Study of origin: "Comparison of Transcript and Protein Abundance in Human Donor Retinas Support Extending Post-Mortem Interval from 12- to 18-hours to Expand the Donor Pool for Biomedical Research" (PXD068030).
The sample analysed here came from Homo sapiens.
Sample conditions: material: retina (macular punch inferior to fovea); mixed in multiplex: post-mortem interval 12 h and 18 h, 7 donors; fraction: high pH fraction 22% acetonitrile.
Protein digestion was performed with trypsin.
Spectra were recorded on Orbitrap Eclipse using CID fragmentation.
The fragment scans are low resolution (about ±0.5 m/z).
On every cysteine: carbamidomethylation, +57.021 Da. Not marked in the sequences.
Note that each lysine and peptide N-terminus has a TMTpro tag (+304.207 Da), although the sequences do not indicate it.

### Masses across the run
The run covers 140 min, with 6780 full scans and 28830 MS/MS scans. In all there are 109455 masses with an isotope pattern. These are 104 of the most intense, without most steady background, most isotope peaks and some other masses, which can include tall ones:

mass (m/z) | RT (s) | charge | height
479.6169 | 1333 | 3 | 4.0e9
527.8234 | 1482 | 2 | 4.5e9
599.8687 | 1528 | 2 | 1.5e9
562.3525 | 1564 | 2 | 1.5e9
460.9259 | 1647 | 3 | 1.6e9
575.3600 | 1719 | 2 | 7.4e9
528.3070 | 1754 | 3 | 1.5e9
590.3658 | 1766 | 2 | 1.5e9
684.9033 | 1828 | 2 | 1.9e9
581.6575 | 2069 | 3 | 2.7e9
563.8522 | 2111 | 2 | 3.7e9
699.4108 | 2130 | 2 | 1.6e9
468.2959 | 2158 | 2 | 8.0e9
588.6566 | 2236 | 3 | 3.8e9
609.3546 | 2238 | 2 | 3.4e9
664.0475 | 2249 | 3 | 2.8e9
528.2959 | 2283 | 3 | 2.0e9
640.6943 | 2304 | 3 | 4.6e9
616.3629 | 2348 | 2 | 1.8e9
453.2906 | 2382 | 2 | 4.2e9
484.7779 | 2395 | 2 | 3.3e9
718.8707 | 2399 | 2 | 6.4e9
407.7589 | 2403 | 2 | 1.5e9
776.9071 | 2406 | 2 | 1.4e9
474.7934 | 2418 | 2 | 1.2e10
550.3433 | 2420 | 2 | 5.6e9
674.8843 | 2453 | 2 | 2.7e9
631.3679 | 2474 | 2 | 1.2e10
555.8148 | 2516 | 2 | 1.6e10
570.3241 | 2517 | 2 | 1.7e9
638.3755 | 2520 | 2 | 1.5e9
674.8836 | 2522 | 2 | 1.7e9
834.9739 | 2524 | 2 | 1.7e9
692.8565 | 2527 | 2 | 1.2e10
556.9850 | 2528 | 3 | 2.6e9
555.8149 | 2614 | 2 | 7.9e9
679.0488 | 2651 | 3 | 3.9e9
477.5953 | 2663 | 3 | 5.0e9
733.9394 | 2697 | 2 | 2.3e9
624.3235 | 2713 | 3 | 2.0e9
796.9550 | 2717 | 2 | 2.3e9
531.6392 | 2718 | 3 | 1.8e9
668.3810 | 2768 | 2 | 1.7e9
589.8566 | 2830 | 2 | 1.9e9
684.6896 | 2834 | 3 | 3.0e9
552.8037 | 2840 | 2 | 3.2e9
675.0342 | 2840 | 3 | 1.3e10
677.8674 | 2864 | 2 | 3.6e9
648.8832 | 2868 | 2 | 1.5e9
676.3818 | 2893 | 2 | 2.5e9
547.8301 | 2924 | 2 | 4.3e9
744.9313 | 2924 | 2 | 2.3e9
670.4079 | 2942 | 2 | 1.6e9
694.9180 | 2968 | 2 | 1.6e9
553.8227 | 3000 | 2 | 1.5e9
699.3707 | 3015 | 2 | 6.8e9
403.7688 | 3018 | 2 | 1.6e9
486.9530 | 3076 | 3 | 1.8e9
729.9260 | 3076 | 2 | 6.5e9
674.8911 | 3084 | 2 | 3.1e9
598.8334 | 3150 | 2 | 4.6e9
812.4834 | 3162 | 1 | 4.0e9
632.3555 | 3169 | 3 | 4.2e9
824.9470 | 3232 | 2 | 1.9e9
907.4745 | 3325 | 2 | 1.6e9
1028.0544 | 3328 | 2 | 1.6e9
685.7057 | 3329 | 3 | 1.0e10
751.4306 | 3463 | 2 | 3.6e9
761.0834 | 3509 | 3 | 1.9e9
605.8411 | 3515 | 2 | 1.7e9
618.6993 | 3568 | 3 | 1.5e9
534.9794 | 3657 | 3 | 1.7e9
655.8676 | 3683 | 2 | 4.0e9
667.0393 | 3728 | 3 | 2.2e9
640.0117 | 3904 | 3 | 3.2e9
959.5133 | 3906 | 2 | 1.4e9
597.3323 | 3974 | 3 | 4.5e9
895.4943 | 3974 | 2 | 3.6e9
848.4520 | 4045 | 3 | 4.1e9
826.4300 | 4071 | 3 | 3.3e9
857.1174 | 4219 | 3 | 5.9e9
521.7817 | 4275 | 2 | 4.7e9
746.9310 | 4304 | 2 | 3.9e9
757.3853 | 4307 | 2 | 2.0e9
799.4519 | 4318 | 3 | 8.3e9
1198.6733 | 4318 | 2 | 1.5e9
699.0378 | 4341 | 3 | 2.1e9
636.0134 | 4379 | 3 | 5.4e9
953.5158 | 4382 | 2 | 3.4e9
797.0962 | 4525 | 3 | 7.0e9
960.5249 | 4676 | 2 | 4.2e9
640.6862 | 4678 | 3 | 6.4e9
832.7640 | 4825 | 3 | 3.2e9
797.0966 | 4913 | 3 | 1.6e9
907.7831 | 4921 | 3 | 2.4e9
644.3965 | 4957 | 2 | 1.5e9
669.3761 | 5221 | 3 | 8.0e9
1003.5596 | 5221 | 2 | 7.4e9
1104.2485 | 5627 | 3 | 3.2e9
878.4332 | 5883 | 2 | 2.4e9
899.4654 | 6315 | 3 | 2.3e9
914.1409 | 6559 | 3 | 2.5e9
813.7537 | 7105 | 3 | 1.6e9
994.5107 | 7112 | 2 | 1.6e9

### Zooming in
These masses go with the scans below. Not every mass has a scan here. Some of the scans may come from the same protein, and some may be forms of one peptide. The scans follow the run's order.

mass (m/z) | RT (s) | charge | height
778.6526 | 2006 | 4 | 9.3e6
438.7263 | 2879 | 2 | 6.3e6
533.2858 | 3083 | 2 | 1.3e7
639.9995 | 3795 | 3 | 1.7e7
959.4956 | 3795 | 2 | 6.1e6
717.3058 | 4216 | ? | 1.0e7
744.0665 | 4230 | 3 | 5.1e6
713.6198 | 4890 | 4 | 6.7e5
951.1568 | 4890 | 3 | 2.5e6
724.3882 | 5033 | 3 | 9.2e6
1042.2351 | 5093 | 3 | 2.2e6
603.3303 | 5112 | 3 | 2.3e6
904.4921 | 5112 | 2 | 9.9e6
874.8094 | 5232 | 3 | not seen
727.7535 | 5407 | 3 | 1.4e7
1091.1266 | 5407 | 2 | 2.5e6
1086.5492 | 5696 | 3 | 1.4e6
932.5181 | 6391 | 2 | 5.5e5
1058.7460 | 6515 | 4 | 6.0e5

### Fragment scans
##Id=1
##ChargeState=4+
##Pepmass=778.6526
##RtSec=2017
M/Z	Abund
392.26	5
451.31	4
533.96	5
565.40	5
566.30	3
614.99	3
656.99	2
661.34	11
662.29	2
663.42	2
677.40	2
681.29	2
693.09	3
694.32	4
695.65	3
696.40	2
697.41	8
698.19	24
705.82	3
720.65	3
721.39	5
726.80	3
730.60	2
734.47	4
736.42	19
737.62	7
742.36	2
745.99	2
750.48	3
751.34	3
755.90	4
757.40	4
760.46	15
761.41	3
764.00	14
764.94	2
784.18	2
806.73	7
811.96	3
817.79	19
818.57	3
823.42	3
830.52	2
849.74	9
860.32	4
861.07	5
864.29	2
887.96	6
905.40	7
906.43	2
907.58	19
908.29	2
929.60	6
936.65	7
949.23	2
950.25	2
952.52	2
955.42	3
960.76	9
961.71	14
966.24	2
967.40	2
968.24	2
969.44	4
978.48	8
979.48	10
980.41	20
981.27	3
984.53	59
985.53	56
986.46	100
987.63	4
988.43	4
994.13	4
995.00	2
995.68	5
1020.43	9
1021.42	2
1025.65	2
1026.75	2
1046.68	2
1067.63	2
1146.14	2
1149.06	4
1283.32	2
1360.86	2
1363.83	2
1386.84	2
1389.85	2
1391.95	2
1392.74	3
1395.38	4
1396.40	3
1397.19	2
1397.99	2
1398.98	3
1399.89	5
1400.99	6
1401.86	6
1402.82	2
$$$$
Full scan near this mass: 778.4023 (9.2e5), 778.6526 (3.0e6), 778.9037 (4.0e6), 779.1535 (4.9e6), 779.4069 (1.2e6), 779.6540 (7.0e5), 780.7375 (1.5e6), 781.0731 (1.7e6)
Interpreted peaks: 451.31 -> y1, 565.40 -> y2, 694.32 -> y3, 823.42 -> y4, 952.52 -> y5, 830.52 -> y8(2+), 1046.68 -> y9(2+), 698.19 -> y9(3+), 736.42 -> y10(3+), 817.79 -> y12(3+), 907.58 -> y15(3+), 392.26 -> b1, 661.34 -> b4, 905.40 -> b6, 1020.43 -> b7, 764.00 -> b12(3+), 849.74 -> b14(3+), 662.29 -> b4+i, 906.43 -> b6+i, 1021.42 -> b7+i
Best hit: SPGDEDDKDCKEEENK
Match confidence: 0.99
Other candidates: none in contention
Protein: Hepatoma-derived growth factor-related protein 3 (HDGFL3, Q9Y3E1)

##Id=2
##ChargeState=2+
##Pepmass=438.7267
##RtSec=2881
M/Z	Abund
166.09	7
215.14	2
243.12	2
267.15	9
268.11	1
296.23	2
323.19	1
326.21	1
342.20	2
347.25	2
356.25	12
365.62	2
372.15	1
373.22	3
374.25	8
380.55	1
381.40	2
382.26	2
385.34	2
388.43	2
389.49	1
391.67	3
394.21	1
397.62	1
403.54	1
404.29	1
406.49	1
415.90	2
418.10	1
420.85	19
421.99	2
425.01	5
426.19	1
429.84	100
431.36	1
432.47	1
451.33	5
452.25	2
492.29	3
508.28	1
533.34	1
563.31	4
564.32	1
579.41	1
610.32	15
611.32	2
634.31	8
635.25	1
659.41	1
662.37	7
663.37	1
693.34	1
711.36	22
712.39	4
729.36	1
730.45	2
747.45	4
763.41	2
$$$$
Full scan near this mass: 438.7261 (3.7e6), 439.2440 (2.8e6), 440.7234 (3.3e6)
Interpreted peaks: none made
Best hit: no peptide assigned

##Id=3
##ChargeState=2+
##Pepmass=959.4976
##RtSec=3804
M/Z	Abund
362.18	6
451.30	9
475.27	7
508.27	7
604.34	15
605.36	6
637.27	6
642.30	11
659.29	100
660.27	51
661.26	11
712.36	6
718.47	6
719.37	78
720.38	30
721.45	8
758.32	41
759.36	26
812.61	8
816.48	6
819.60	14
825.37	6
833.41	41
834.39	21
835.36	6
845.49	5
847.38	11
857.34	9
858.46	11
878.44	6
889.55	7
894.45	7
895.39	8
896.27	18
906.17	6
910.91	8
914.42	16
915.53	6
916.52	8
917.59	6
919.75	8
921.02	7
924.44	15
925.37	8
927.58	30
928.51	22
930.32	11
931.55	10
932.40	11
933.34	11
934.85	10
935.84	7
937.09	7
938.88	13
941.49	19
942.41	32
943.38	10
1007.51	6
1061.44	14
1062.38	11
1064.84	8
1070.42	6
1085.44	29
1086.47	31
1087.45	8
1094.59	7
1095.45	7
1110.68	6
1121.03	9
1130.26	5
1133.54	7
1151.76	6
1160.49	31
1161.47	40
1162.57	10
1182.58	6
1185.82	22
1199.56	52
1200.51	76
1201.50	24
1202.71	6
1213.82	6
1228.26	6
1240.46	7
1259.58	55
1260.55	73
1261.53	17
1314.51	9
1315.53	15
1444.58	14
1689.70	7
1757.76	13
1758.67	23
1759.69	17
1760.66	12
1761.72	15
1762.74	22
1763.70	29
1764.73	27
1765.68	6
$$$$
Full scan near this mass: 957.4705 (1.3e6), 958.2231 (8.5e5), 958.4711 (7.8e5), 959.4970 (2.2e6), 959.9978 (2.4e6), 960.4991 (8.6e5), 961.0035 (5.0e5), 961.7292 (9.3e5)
Interpreted peaks: 659.29 -> y5, 758.32 -> y6, 857.34 -> y7, 1085.44 -> y9, 1199.56 -> y10, 1314.51 -> y11, 362.18 -> b1, 475.27 -> b2, 604.34 -> b3, 719.37 -> b4, 833.41 -> b5, 930.32 -> b6, 1061.44 -> b7, 1160.49 -> b8, 1259.58 -> b9, 642.30 -> y5-NH3, 1182.58 -> y10-NH3, 816.48 -> b5-NH3, 605.36 -> b3+i, 660.27 -> y5+i, 720.38 -> b4+i, 834.39 -> b5+i, 1062.38 -> b7+i
Best hit: GIEDNPMVVPLCNR
Match confidence: 0.99
Other candidates: none in contention
Protein: Valine--tRNA ligase (VARS1, P26640)

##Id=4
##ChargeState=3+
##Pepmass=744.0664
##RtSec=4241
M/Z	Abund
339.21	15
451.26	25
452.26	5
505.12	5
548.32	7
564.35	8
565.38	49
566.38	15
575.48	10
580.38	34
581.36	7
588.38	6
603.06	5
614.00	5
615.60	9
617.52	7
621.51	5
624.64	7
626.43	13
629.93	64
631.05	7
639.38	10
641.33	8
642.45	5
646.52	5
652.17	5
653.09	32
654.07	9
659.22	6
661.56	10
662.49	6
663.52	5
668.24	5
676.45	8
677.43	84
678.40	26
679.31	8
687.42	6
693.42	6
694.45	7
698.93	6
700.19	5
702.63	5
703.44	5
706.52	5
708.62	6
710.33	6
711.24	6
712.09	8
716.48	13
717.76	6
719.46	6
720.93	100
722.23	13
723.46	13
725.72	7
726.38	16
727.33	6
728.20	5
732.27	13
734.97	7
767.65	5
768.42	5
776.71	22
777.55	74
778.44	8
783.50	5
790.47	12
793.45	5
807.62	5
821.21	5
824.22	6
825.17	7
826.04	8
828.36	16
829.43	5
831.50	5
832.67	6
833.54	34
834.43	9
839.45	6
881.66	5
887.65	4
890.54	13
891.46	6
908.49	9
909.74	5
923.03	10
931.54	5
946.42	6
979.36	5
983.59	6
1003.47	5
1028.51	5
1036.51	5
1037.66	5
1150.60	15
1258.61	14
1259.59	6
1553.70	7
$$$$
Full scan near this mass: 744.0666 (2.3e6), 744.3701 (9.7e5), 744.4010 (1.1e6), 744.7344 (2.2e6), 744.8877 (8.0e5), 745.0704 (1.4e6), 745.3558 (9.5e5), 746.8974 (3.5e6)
Interpreted peaks: 451.26 -> y1, 580.38 -> y2, 677.43 -> y3, 339.21 -> y3(2+), 575.48 -> b7(2+), 639.38 -> b8(2+), 1553.70 -> b10, 777.55 -> b10(2+), 826.04 -> b11(2+), 890.54 -> b12(2+), 833.54 -> y11-H2O(2+), 712.09 -> b9-H2O(2+) or y9-H2O(2+), 720.93 -> y9(2+) or b9(2+), 790.47 -> y4 or b4, 452.26 -> y1+i, 581.36 -> y2+i, 678.40 -> y3+i
Best hit: LENEPDFQYIPEK
Match confidence: 0.98
Other candidates: none in contention
Protein: Tyrosine-protein phosphatase non-receptor type 4 (PTPN4, P29074)

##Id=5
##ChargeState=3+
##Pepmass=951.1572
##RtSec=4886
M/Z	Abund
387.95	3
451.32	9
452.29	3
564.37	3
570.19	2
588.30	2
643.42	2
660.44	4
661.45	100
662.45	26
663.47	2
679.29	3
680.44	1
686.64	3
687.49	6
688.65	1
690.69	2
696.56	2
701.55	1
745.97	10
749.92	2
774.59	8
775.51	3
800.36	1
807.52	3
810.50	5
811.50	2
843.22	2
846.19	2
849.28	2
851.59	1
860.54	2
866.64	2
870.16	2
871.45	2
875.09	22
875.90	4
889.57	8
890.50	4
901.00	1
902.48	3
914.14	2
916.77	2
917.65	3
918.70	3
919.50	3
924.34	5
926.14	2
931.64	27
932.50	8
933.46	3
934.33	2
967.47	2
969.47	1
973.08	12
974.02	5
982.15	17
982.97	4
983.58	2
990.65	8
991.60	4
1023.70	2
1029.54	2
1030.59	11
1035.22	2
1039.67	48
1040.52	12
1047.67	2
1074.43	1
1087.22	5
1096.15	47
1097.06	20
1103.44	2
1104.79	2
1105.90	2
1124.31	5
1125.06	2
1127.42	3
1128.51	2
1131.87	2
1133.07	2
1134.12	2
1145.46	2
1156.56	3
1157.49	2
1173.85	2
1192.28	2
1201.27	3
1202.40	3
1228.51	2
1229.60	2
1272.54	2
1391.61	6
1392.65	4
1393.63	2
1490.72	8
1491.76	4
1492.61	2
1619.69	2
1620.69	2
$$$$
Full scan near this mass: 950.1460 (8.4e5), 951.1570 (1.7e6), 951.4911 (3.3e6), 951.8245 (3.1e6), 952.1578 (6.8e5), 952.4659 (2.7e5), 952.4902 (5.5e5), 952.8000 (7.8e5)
Interpreted peaks: 451.32 -> y1, 564.37 -> y2, 661.45 -> y3, 774.59 -> y4, 387.95 -> y4(2+), 889.57 -> y5, 990.65 -> y6, 679.29 -> b3, 807.52 -> b4, 967.47 -> b5, 1127.42 -> b6, 1228.51 -> b7, 1391.61 -> b8, 1490.72 -> b9, 745.97 -> b9(2+), 1619.69 -> b10, 810.50 -> b10(2+), 875.09 -> b11(2+), 931.64 -> b12(2+), 982.15 -> b13(2+), 1039.67 -> b14(2+), 1096.15 -> b15(2+), 643.42 -> y3-H2O, 973.08 -> b13-H2O(2+), 1030.59 -> b14-H2O(2+), 662.45 -> y3+i, 680.44 -> b3+i, 775.51 -> y4+i, 890.50 -> y5+i, 991.60 -> y6+i, 1128.51 -> b6+i, 1229.60 -> b7+i, 1392.65 -> b8+i, 1491.76 -> b9+i, 1620.69 -> b10+i
Best hit: M[Oxidation]VQQCCTYVEEITDLPIK
Match confidence: 0.99
Other candidates: none in contention
Protein: 26S proteasome non-ATPase regulatory subunit 12 (PSMD12, O00232)

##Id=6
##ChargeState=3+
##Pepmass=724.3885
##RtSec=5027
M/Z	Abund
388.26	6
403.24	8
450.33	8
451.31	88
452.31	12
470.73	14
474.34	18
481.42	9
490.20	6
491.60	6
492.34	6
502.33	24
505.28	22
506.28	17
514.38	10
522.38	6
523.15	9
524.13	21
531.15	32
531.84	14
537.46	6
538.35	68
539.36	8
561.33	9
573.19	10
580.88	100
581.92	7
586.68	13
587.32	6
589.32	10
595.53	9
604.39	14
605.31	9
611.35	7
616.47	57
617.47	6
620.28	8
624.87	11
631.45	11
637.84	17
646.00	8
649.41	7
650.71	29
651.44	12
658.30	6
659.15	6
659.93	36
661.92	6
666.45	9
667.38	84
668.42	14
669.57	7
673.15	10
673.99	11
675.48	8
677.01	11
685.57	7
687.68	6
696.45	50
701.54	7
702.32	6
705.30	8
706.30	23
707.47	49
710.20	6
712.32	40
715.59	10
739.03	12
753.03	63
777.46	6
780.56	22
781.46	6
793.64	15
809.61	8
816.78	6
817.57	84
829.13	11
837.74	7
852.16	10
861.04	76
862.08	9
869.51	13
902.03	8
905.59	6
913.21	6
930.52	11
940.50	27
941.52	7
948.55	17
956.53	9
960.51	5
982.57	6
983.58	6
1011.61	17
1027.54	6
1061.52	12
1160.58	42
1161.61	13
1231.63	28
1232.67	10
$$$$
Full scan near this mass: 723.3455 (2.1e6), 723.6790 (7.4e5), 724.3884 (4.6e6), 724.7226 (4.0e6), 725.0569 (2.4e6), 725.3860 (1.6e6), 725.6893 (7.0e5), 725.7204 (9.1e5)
Interpreted peaks: 451.31 -> y1, 538.35 -> y2, 667.38 -> y3, 780.56 -> y4, 940.50 -> y5, 470.73 -> y5(2+), 1011.61 -> y6, 905.59 -> y13(2+), 705.30 -> b4, 948.55 -> b6, 1061.52 -> b7, 531.15 -> b7(2+), 1160.58 -> b8, 580.88 -> b8(2+), 1231.63 -> b9, 616.47 -> b9(2+), 696.45 -> b10(2+), 753.03 -> b11(2+), 817.57 -> b12(2+), 861.04 -> b13(2+), 649.41 -> y3-H2O, 452.31 -> y1+i, 539.36 -> y2+i, 668.42 -> y3+i, 781.46 -> y4+i, 941.52 -> y5+i, 1161.61 -> b8+i, 1232.67 -> b9+i
Best hit: GEDVDQLVACIESK
Match confidence: 0.99
Other candidates: none in contention
Protein: Pyridoxal-dependent decarboxylase domain-containing protein 1 (PDXDC1, Q6P996)

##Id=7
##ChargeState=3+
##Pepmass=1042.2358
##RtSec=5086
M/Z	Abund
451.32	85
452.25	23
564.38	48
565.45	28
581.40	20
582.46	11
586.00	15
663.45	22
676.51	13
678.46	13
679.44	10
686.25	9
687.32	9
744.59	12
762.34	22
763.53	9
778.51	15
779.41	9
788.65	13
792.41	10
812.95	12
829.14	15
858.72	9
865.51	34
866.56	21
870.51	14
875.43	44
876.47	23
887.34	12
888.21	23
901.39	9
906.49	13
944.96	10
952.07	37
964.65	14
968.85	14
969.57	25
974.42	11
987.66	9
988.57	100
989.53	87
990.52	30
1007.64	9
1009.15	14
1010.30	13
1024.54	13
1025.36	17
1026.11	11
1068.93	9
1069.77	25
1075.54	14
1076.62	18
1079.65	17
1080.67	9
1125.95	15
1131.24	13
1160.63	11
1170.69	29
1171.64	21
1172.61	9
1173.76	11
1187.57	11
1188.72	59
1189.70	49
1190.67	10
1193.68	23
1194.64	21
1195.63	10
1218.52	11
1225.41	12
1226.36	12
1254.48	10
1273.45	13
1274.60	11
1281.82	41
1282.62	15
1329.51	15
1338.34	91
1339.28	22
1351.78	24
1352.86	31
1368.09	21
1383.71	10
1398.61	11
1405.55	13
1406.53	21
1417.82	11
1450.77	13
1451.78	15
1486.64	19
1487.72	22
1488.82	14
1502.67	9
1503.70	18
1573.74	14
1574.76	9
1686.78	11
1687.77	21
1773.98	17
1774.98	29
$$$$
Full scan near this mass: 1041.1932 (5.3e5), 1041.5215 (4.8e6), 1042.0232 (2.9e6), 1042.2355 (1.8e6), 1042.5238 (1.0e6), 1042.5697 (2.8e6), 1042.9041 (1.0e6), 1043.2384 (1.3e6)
Interpreted peaks: 451.32 -> y1, 564.38 -> y2, 663.45 -> y3, 778.51 -> y4, 865.51 -> y5, 964.65 -> y6, 1079.65 -> y7, 1193.68 -> y8, 1351.78 -> y10, 676.51 -> y10(2+), 1450.77 -> y11, 1125.95 -> y19(2+), 762.34 -> b4, 875.43 -> b5, 988.57 -> b6, 1075.54 -> b7, 1188.72 -> b8, 788.65 -> b12(2+), 1773.98 -> b14, 1170.69 -> b8-H2O, 452.25 -> y1+i, 763.53 -> b4+i, 779.41 -> y4+i, 866.56 -> y5+i, 876.47 -> b5+i, 1080.67 -> y7+i, 1189.70 -> b8+i, 1194.64 -> y8+i, 1451.78 -> y11+i
Best hit: ENDVIISIN[Deamidated]GQSVVSANDVSDVIK
Match confidence: 0.70
Other candidates: none in contention
Protein: Serine protease HTRA1 (HTRA1, Q92743), if the peptide is right

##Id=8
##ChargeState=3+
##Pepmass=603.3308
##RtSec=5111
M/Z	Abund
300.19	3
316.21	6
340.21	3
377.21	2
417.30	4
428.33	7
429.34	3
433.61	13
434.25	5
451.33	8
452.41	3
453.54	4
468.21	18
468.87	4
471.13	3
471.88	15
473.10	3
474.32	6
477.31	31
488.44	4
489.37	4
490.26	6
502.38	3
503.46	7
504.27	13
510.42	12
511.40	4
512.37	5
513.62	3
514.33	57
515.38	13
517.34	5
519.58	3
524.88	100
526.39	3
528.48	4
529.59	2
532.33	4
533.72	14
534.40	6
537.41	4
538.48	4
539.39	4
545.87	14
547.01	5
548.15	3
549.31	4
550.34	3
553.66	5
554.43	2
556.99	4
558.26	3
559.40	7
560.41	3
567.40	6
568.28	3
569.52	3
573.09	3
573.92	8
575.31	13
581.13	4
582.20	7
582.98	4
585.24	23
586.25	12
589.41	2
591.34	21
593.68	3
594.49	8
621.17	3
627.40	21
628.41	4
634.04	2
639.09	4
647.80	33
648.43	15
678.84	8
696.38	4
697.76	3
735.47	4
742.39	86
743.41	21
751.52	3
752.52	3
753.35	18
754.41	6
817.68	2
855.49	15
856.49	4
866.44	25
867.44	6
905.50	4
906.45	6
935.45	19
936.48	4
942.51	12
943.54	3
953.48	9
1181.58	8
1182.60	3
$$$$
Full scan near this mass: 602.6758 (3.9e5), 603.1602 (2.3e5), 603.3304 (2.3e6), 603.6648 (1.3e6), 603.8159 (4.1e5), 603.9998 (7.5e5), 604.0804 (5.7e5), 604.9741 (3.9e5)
Interpreted peaks: 417.30 -> y3, 514.33 -> y4, 627.40 -> y5, 742.39 -> y6, 855.49 -> y7, 428.33 -> y7(2+), 942.51 -> y8, 471.88 -> y8(2+), 434.25 -> b1, 549.31 -> b2, 753.35 -> b4, 866.44 -> b5, 953.48 -> b6, 477.31 -> b6(2+), 533.72 -> b7(2+), 1181.58 -> b8, 591.34 -> b8(2+), 647.80 -> b9(2+), 935.45 -> b6-H2O, 468.21 -> b6-H2O(2+), 524.88 -> b7-H2O(2+), 515.38 -> y4+i, 628.41 -> y5+i, 743.41 -> y6+i, 754.41 -> b4+i, 856.49 -> y7+i, 867.44 -> b5+i, 936.48 -> b6-H2O+i, 943.54 -> y8+i, 1182.60 -> b8+i
Best hit: EDFGLSIDIPLER
Match confidence: 0.99
Other candidates: none in contention
Protein: RNA N(6)-adenosine-methyltransferase METTL16 (METTL16, Q86W50)

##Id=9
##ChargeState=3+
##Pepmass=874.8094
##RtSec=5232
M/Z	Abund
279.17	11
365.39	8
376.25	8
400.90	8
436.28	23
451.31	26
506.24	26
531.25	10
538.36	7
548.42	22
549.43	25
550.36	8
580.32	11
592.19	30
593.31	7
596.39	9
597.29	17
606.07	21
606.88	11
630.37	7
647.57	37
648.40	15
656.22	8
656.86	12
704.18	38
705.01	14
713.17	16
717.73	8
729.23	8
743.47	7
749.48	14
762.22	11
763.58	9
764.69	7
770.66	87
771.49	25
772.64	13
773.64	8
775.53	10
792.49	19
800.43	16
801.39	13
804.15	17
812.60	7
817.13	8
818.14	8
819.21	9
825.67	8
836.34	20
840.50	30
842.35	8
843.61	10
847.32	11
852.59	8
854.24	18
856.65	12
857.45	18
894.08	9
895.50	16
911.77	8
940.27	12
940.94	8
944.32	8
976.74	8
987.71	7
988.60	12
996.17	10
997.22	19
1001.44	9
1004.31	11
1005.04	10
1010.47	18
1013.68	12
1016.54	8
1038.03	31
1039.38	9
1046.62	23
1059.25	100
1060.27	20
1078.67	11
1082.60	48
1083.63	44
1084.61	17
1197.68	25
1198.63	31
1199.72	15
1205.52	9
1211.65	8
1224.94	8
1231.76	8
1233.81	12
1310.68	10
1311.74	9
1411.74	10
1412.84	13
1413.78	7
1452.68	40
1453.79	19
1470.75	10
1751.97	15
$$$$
Interpreted peaks: 531.25 -> y5, 630.37 -> y6, 743.47 -> y7, 1082.60 -> y10, 1197.68 -> y11, 1310.68 -> y12, 1411.74 -> y13, 911.77 -> y17(2+), 592.19 -> b3, 729.23 -> b4, 365.39 -> b4(2+), 800.43 -> b5, 400.90 -> b5(2+), 436.28 -> b6(2+), 549.43 -> b8(2+), 606.07 -> b9(2+), 713.17 -> b11(2+), 770.66 -> b12(2+), 819.21 -> b13(2+), 940.27 -> b15(2+), 704.18 -> b11-H2O(2+), 987.71 -> b16-H2O(2+), 593.31 -> b3+i
Best hit: TADHAAPEITLDPLEIVGGEIR as its M+1 isotope
Match confidence: 0.98
Other candidates: none in contention
Protein: Probable E3 ubiquitin-protein ligase HECTD4 (HECTD4, Q9Y4D8)

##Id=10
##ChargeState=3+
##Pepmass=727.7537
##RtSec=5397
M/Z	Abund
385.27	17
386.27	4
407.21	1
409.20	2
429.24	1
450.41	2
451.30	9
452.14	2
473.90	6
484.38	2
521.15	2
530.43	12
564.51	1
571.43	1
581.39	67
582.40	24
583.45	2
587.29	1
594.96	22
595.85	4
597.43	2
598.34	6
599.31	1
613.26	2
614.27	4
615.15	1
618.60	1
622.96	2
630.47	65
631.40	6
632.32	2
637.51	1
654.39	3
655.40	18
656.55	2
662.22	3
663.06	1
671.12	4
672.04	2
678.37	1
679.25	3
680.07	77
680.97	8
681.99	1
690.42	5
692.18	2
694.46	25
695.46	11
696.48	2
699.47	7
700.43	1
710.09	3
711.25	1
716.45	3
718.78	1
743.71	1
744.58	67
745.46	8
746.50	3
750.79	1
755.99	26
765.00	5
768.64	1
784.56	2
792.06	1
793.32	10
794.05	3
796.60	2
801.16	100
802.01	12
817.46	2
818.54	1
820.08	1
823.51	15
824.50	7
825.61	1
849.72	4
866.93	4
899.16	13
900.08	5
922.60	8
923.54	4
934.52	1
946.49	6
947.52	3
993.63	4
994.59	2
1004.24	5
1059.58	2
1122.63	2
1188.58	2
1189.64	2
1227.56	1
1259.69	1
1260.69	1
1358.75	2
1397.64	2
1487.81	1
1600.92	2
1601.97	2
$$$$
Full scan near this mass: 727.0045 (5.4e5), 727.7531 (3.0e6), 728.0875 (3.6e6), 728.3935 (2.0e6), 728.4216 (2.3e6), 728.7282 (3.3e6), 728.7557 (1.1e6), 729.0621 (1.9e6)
Interpreted peaks: 385.27 -> y3, 484.38 -> y4, 581.39 -> y5, 694.46 -> y6, 823.51 -> y7, 922.60 -> y8, 993.63 -> y9, 1122.63 -> y10, 817.46 -> b5, 946.49 -> b6, 1059.58 -> b7, 530.43 -> b7(2+), 1188.58 -> b8, 594.96 -> b8(2+), 1259.69 -> b9, 630.47 -> b9(2+), 1358.75 -> b10, 680.07 -> b10(2+), 1487.81 -> b11, 744.58 -> b11(2+), 1600.92 -> b12, 801.16 -> b12(2+), 849.72 -> b13(2+), 899.16 -> b14(2+), 1004.24 -> b16(2+), 386.27 -> y3+i, 582.40 -> y5+i, 695.46 -> y6+i, 818.54 -> b5+i, 824.50 -> y7+i, 923.54 -> y8+i, 994.59 -> y9+i, 1189.64 -> b8+i, 1260.69 -> b9+i, 1601.97 -> b12+i
Best hit: LQEAAELEAVELPVPIR
Match confidence: 0.99
Other candidates: none in contention
Protein: Band 3 anion transport protein (SLC4A1, P02730)

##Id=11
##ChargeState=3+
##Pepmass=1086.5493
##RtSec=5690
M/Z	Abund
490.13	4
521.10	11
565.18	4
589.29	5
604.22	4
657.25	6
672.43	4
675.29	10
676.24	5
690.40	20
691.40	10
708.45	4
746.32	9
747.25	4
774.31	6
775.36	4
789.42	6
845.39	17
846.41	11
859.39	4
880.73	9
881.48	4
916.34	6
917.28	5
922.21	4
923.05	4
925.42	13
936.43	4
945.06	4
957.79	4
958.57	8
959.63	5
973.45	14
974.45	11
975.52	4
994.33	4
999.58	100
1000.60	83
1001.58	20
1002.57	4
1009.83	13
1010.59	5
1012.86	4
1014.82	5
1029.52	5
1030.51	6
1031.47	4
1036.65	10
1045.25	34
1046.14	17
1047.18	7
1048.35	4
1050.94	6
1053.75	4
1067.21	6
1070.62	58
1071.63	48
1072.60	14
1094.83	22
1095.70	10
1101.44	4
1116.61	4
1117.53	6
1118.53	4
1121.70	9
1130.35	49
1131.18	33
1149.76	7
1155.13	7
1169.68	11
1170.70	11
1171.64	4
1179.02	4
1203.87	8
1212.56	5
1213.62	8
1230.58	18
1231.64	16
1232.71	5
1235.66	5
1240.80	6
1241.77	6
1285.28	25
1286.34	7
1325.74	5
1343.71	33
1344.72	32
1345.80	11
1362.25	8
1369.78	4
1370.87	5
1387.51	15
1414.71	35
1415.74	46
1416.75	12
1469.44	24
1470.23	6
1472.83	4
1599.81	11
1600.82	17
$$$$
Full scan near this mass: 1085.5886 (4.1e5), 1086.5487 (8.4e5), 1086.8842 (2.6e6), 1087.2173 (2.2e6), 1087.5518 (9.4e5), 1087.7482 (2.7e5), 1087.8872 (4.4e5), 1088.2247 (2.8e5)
Interpreted peaks: 589.29 -> y5, 690.40 -> y6, 789.42 -> y7, 999.58 -> y9, 1070.62 -> y10, 1169.68 -> y11, 1240.80 -> y12, 1369.78 -> y13, 845.39 -> b4, 973.45 -> b5, 1030.51 -> b6, 1117.53 -> b7, 1230.58 -> b8, 1343.71 -> b9, 1414.71 -> b10, 1599.81 -> b12, 880.73 -> b13(2+), 945.06 -> b14(2+), 1009.83 -> b15(2+), 1045.25 -> b16(2+), 1094.83 -> b17(2+), 1130.35 -> b18(2+), 1212.56 -> b8-H2O, 1325.74 -> b9-H2O, 691.40 -> y6+i, 846.41 -> b4+i, 974.45 -> b5+i, 1031.47 -> b6+i, 1071.63 -> y10+i, 1118.53 -> b7+i, 1231.64 -> b8+i, 1344.72 -> b9+i
Best hit: FDDYQGSLLAGQCEEAVAPLVTATIER
Match confidence: 0.99
Other candidates: none in contention
Protein: LanC-like protein 3 (LANCL3, Q6ZV70)

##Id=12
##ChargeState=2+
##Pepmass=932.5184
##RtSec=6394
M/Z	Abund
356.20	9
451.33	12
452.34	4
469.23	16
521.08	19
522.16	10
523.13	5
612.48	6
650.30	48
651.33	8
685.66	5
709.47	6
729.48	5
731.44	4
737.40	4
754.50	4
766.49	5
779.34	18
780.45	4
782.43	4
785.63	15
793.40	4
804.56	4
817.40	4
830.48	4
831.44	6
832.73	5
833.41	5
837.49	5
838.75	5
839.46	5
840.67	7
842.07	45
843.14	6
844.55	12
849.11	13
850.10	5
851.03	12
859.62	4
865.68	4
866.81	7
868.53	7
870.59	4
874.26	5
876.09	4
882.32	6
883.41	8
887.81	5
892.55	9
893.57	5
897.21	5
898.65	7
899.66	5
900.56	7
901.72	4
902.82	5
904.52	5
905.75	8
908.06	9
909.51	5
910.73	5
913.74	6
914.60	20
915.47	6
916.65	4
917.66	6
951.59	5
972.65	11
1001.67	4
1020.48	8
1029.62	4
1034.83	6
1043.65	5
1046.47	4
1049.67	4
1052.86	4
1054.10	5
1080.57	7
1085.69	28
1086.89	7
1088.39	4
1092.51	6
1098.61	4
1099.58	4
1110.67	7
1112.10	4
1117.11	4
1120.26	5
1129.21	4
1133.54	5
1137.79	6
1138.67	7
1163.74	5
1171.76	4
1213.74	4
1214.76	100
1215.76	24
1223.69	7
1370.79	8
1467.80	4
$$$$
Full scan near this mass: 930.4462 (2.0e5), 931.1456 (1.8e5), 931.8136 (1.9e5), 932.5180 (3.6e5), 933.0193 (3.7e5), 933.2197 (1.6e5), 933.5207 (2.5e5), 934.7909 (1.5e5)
Interpreted peaks: 650.30 -> y5, 779.34 -> y6, 892.55 -> y7, 1020.48 -> y8, 1133.54 -> y9, 731.44 -> b4, 844.55 -> b5, 972.65 -> b6, 1085.69 -> b7, 1214.76 -> b8, 651.33 -> y5+i, 780.45 -> y6+i, 893.57 -> y7+i, 1086.89 -> b7+i, 1215.76 -> b8+i
Best hit: ALLELQLEPEELY
Match confidence: 0.75
Other candidates: none in contention
Protein: Elongation factor 2 (EEF2, P13639), if the peptide is right

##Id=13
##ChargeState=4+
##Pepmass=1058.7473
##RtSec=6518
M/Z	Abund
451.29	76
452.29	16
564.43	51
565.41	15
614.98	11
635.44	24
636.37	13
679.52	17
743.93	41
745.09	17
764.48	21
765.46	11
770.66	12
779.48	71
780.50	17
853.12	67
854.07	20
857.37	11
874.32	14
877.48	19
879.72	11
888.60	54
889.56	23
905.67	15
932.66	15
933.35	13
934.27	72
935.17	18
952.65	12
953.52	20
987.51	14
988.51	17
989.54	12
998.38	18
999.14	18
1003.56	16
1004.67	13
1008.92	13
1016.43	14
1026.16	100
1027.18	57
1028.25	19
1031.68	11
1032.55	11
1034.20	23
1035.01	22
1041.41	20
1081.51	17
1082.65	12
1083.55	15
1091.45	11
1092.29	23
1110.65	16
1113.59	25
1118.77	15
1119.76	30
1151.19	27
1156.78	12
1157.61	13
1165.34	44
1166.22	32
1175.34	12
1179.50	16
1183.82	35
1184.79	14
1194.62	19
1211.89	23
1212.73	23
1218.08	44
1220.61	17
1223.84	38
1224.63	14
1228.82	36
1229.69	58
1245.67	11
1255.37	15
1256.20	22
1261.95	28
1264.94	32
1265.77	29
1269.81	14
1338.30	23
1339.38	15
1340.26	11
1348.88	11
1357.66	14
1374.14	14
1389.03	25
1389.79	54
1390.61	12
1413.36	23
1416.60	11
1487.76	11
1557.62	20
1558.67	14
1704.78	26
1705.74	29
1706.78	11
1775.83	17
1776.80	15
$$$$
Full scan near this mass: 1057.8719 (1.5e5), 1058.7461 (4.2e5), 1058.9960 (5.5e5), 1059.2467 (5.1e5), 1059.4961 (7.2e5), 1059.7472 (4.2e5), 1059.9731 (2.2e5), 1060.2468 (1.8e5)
Interpreted peaks: 451.29 -> y1, 564.43 -> y2, 635.44 -> y3, 764.48 -> y4, 877.48 -> y5, 905.67 -> y14(2+), 934.27 -> y15(2+), 1034.20 -> y17(2+), 1091.45 -> y18(2+), 1165.34 -> y19(2+), 1264.94 -> y21(2+), 1338.30 -> y22(2+), 1374.14 -> y23(2+), 953.52 -> b7, 1081.51 -> b8, 1357.66 -> b10, 743.93 -> b11(2+), 1557.62 -> b12, 779.48 -> b12(2+), 853.12 -> b13(2+), 1775.83 -> b14, 888.60 -> b14(2+), 1083.55 -> b17(2+), 1183.82 -> b19(2+), 1269.81 -> b21(2+), 1348.88 -> b23(2+), 1228.82 -> b9 or y20(2+), 1704.78 -> b13 or y28(2+), 452.29 -> y1+i, 565.41 -> y2+i, 636.37 -> y3+i, 765.46 -> y4+i, 1082.65 -> b8+i, 1558.67 -> b12+i, 1776.80 -> b14+i
Best hit: GAGCSSEQFEEAFAQFDAEGDGTVDAENMLEALK
Match confidence: 0.99
Other candidates: none in contention
Protein: Zinc finger ZZ-type and EF-hand domain-containing protein 1 (ZZEF1, O43149)

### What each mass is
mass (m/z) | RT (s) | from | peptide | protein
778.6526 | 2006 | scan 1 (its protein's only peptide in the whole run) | SPGDEDDKDCKEEENK | HDGFL3 (rests on one peptide)
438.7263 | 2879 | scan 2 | unknown | -
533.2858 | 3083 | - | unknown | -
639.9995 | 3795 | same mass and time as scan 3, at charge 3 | GIEDNPMVVPLCNR | VARS1
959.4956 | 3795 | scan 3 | GIEDNPMVVPLCNR | VARS1
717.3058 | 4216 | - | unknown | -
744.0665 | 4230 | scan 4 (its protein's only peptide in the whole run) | LENEPDFQYIPEK | PTPN4 (rests on one peptide)
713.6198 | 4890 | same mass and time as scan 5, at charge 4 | M[Oxidation]VQQCCTYVEEITDLPIK | PSMD12
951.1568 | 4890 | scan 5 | M[Oxidation]VQQCCTYVEEITDLPIK | PSMD12
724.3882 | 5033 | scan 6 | GEDVDQLVACIESK | PDXDC1
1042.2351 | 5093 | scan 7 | ENDVIISIN[Deamidated]GQSVVSANDVSDVIK (uncertain) | HTRA1, if the peptide is right
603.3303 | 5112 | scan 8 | EDFGLSIDIPLER | METTL16
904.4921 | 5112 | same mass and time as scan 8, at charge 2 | EDFGLSIDIPLER | METTL16
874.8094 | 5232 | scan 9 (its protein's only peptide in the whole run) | TADHAAPEITLDPLEIVGGEIR as its M+1 isotope | HECTD4 (rests on one peptide)
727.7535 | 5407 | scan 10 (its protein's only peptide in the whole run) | LQEAAELEAVELPVPIR | SLC4A1 (rests on one peptide)
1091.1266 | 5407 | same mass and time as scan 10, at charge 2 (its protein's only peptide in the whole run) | LQEAAELEAVELPVPIR | SLC4A1 (rests on one peptide)
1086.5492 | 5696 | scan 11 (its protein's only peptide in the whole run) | FDDYQGSLLAGQCEEAVAPLVTATIER | LANCL3 (rests on one peptide)
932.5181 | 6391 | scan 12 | ALLELQLEPEELY (uncertain) | EEF2, if the peptide is right
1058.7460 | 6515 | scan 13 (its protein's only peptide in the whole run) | GAGCSSEQFEEAFAQFDAEGDGTVDAENMLEALK | ZZEF1 (rests on one peptide)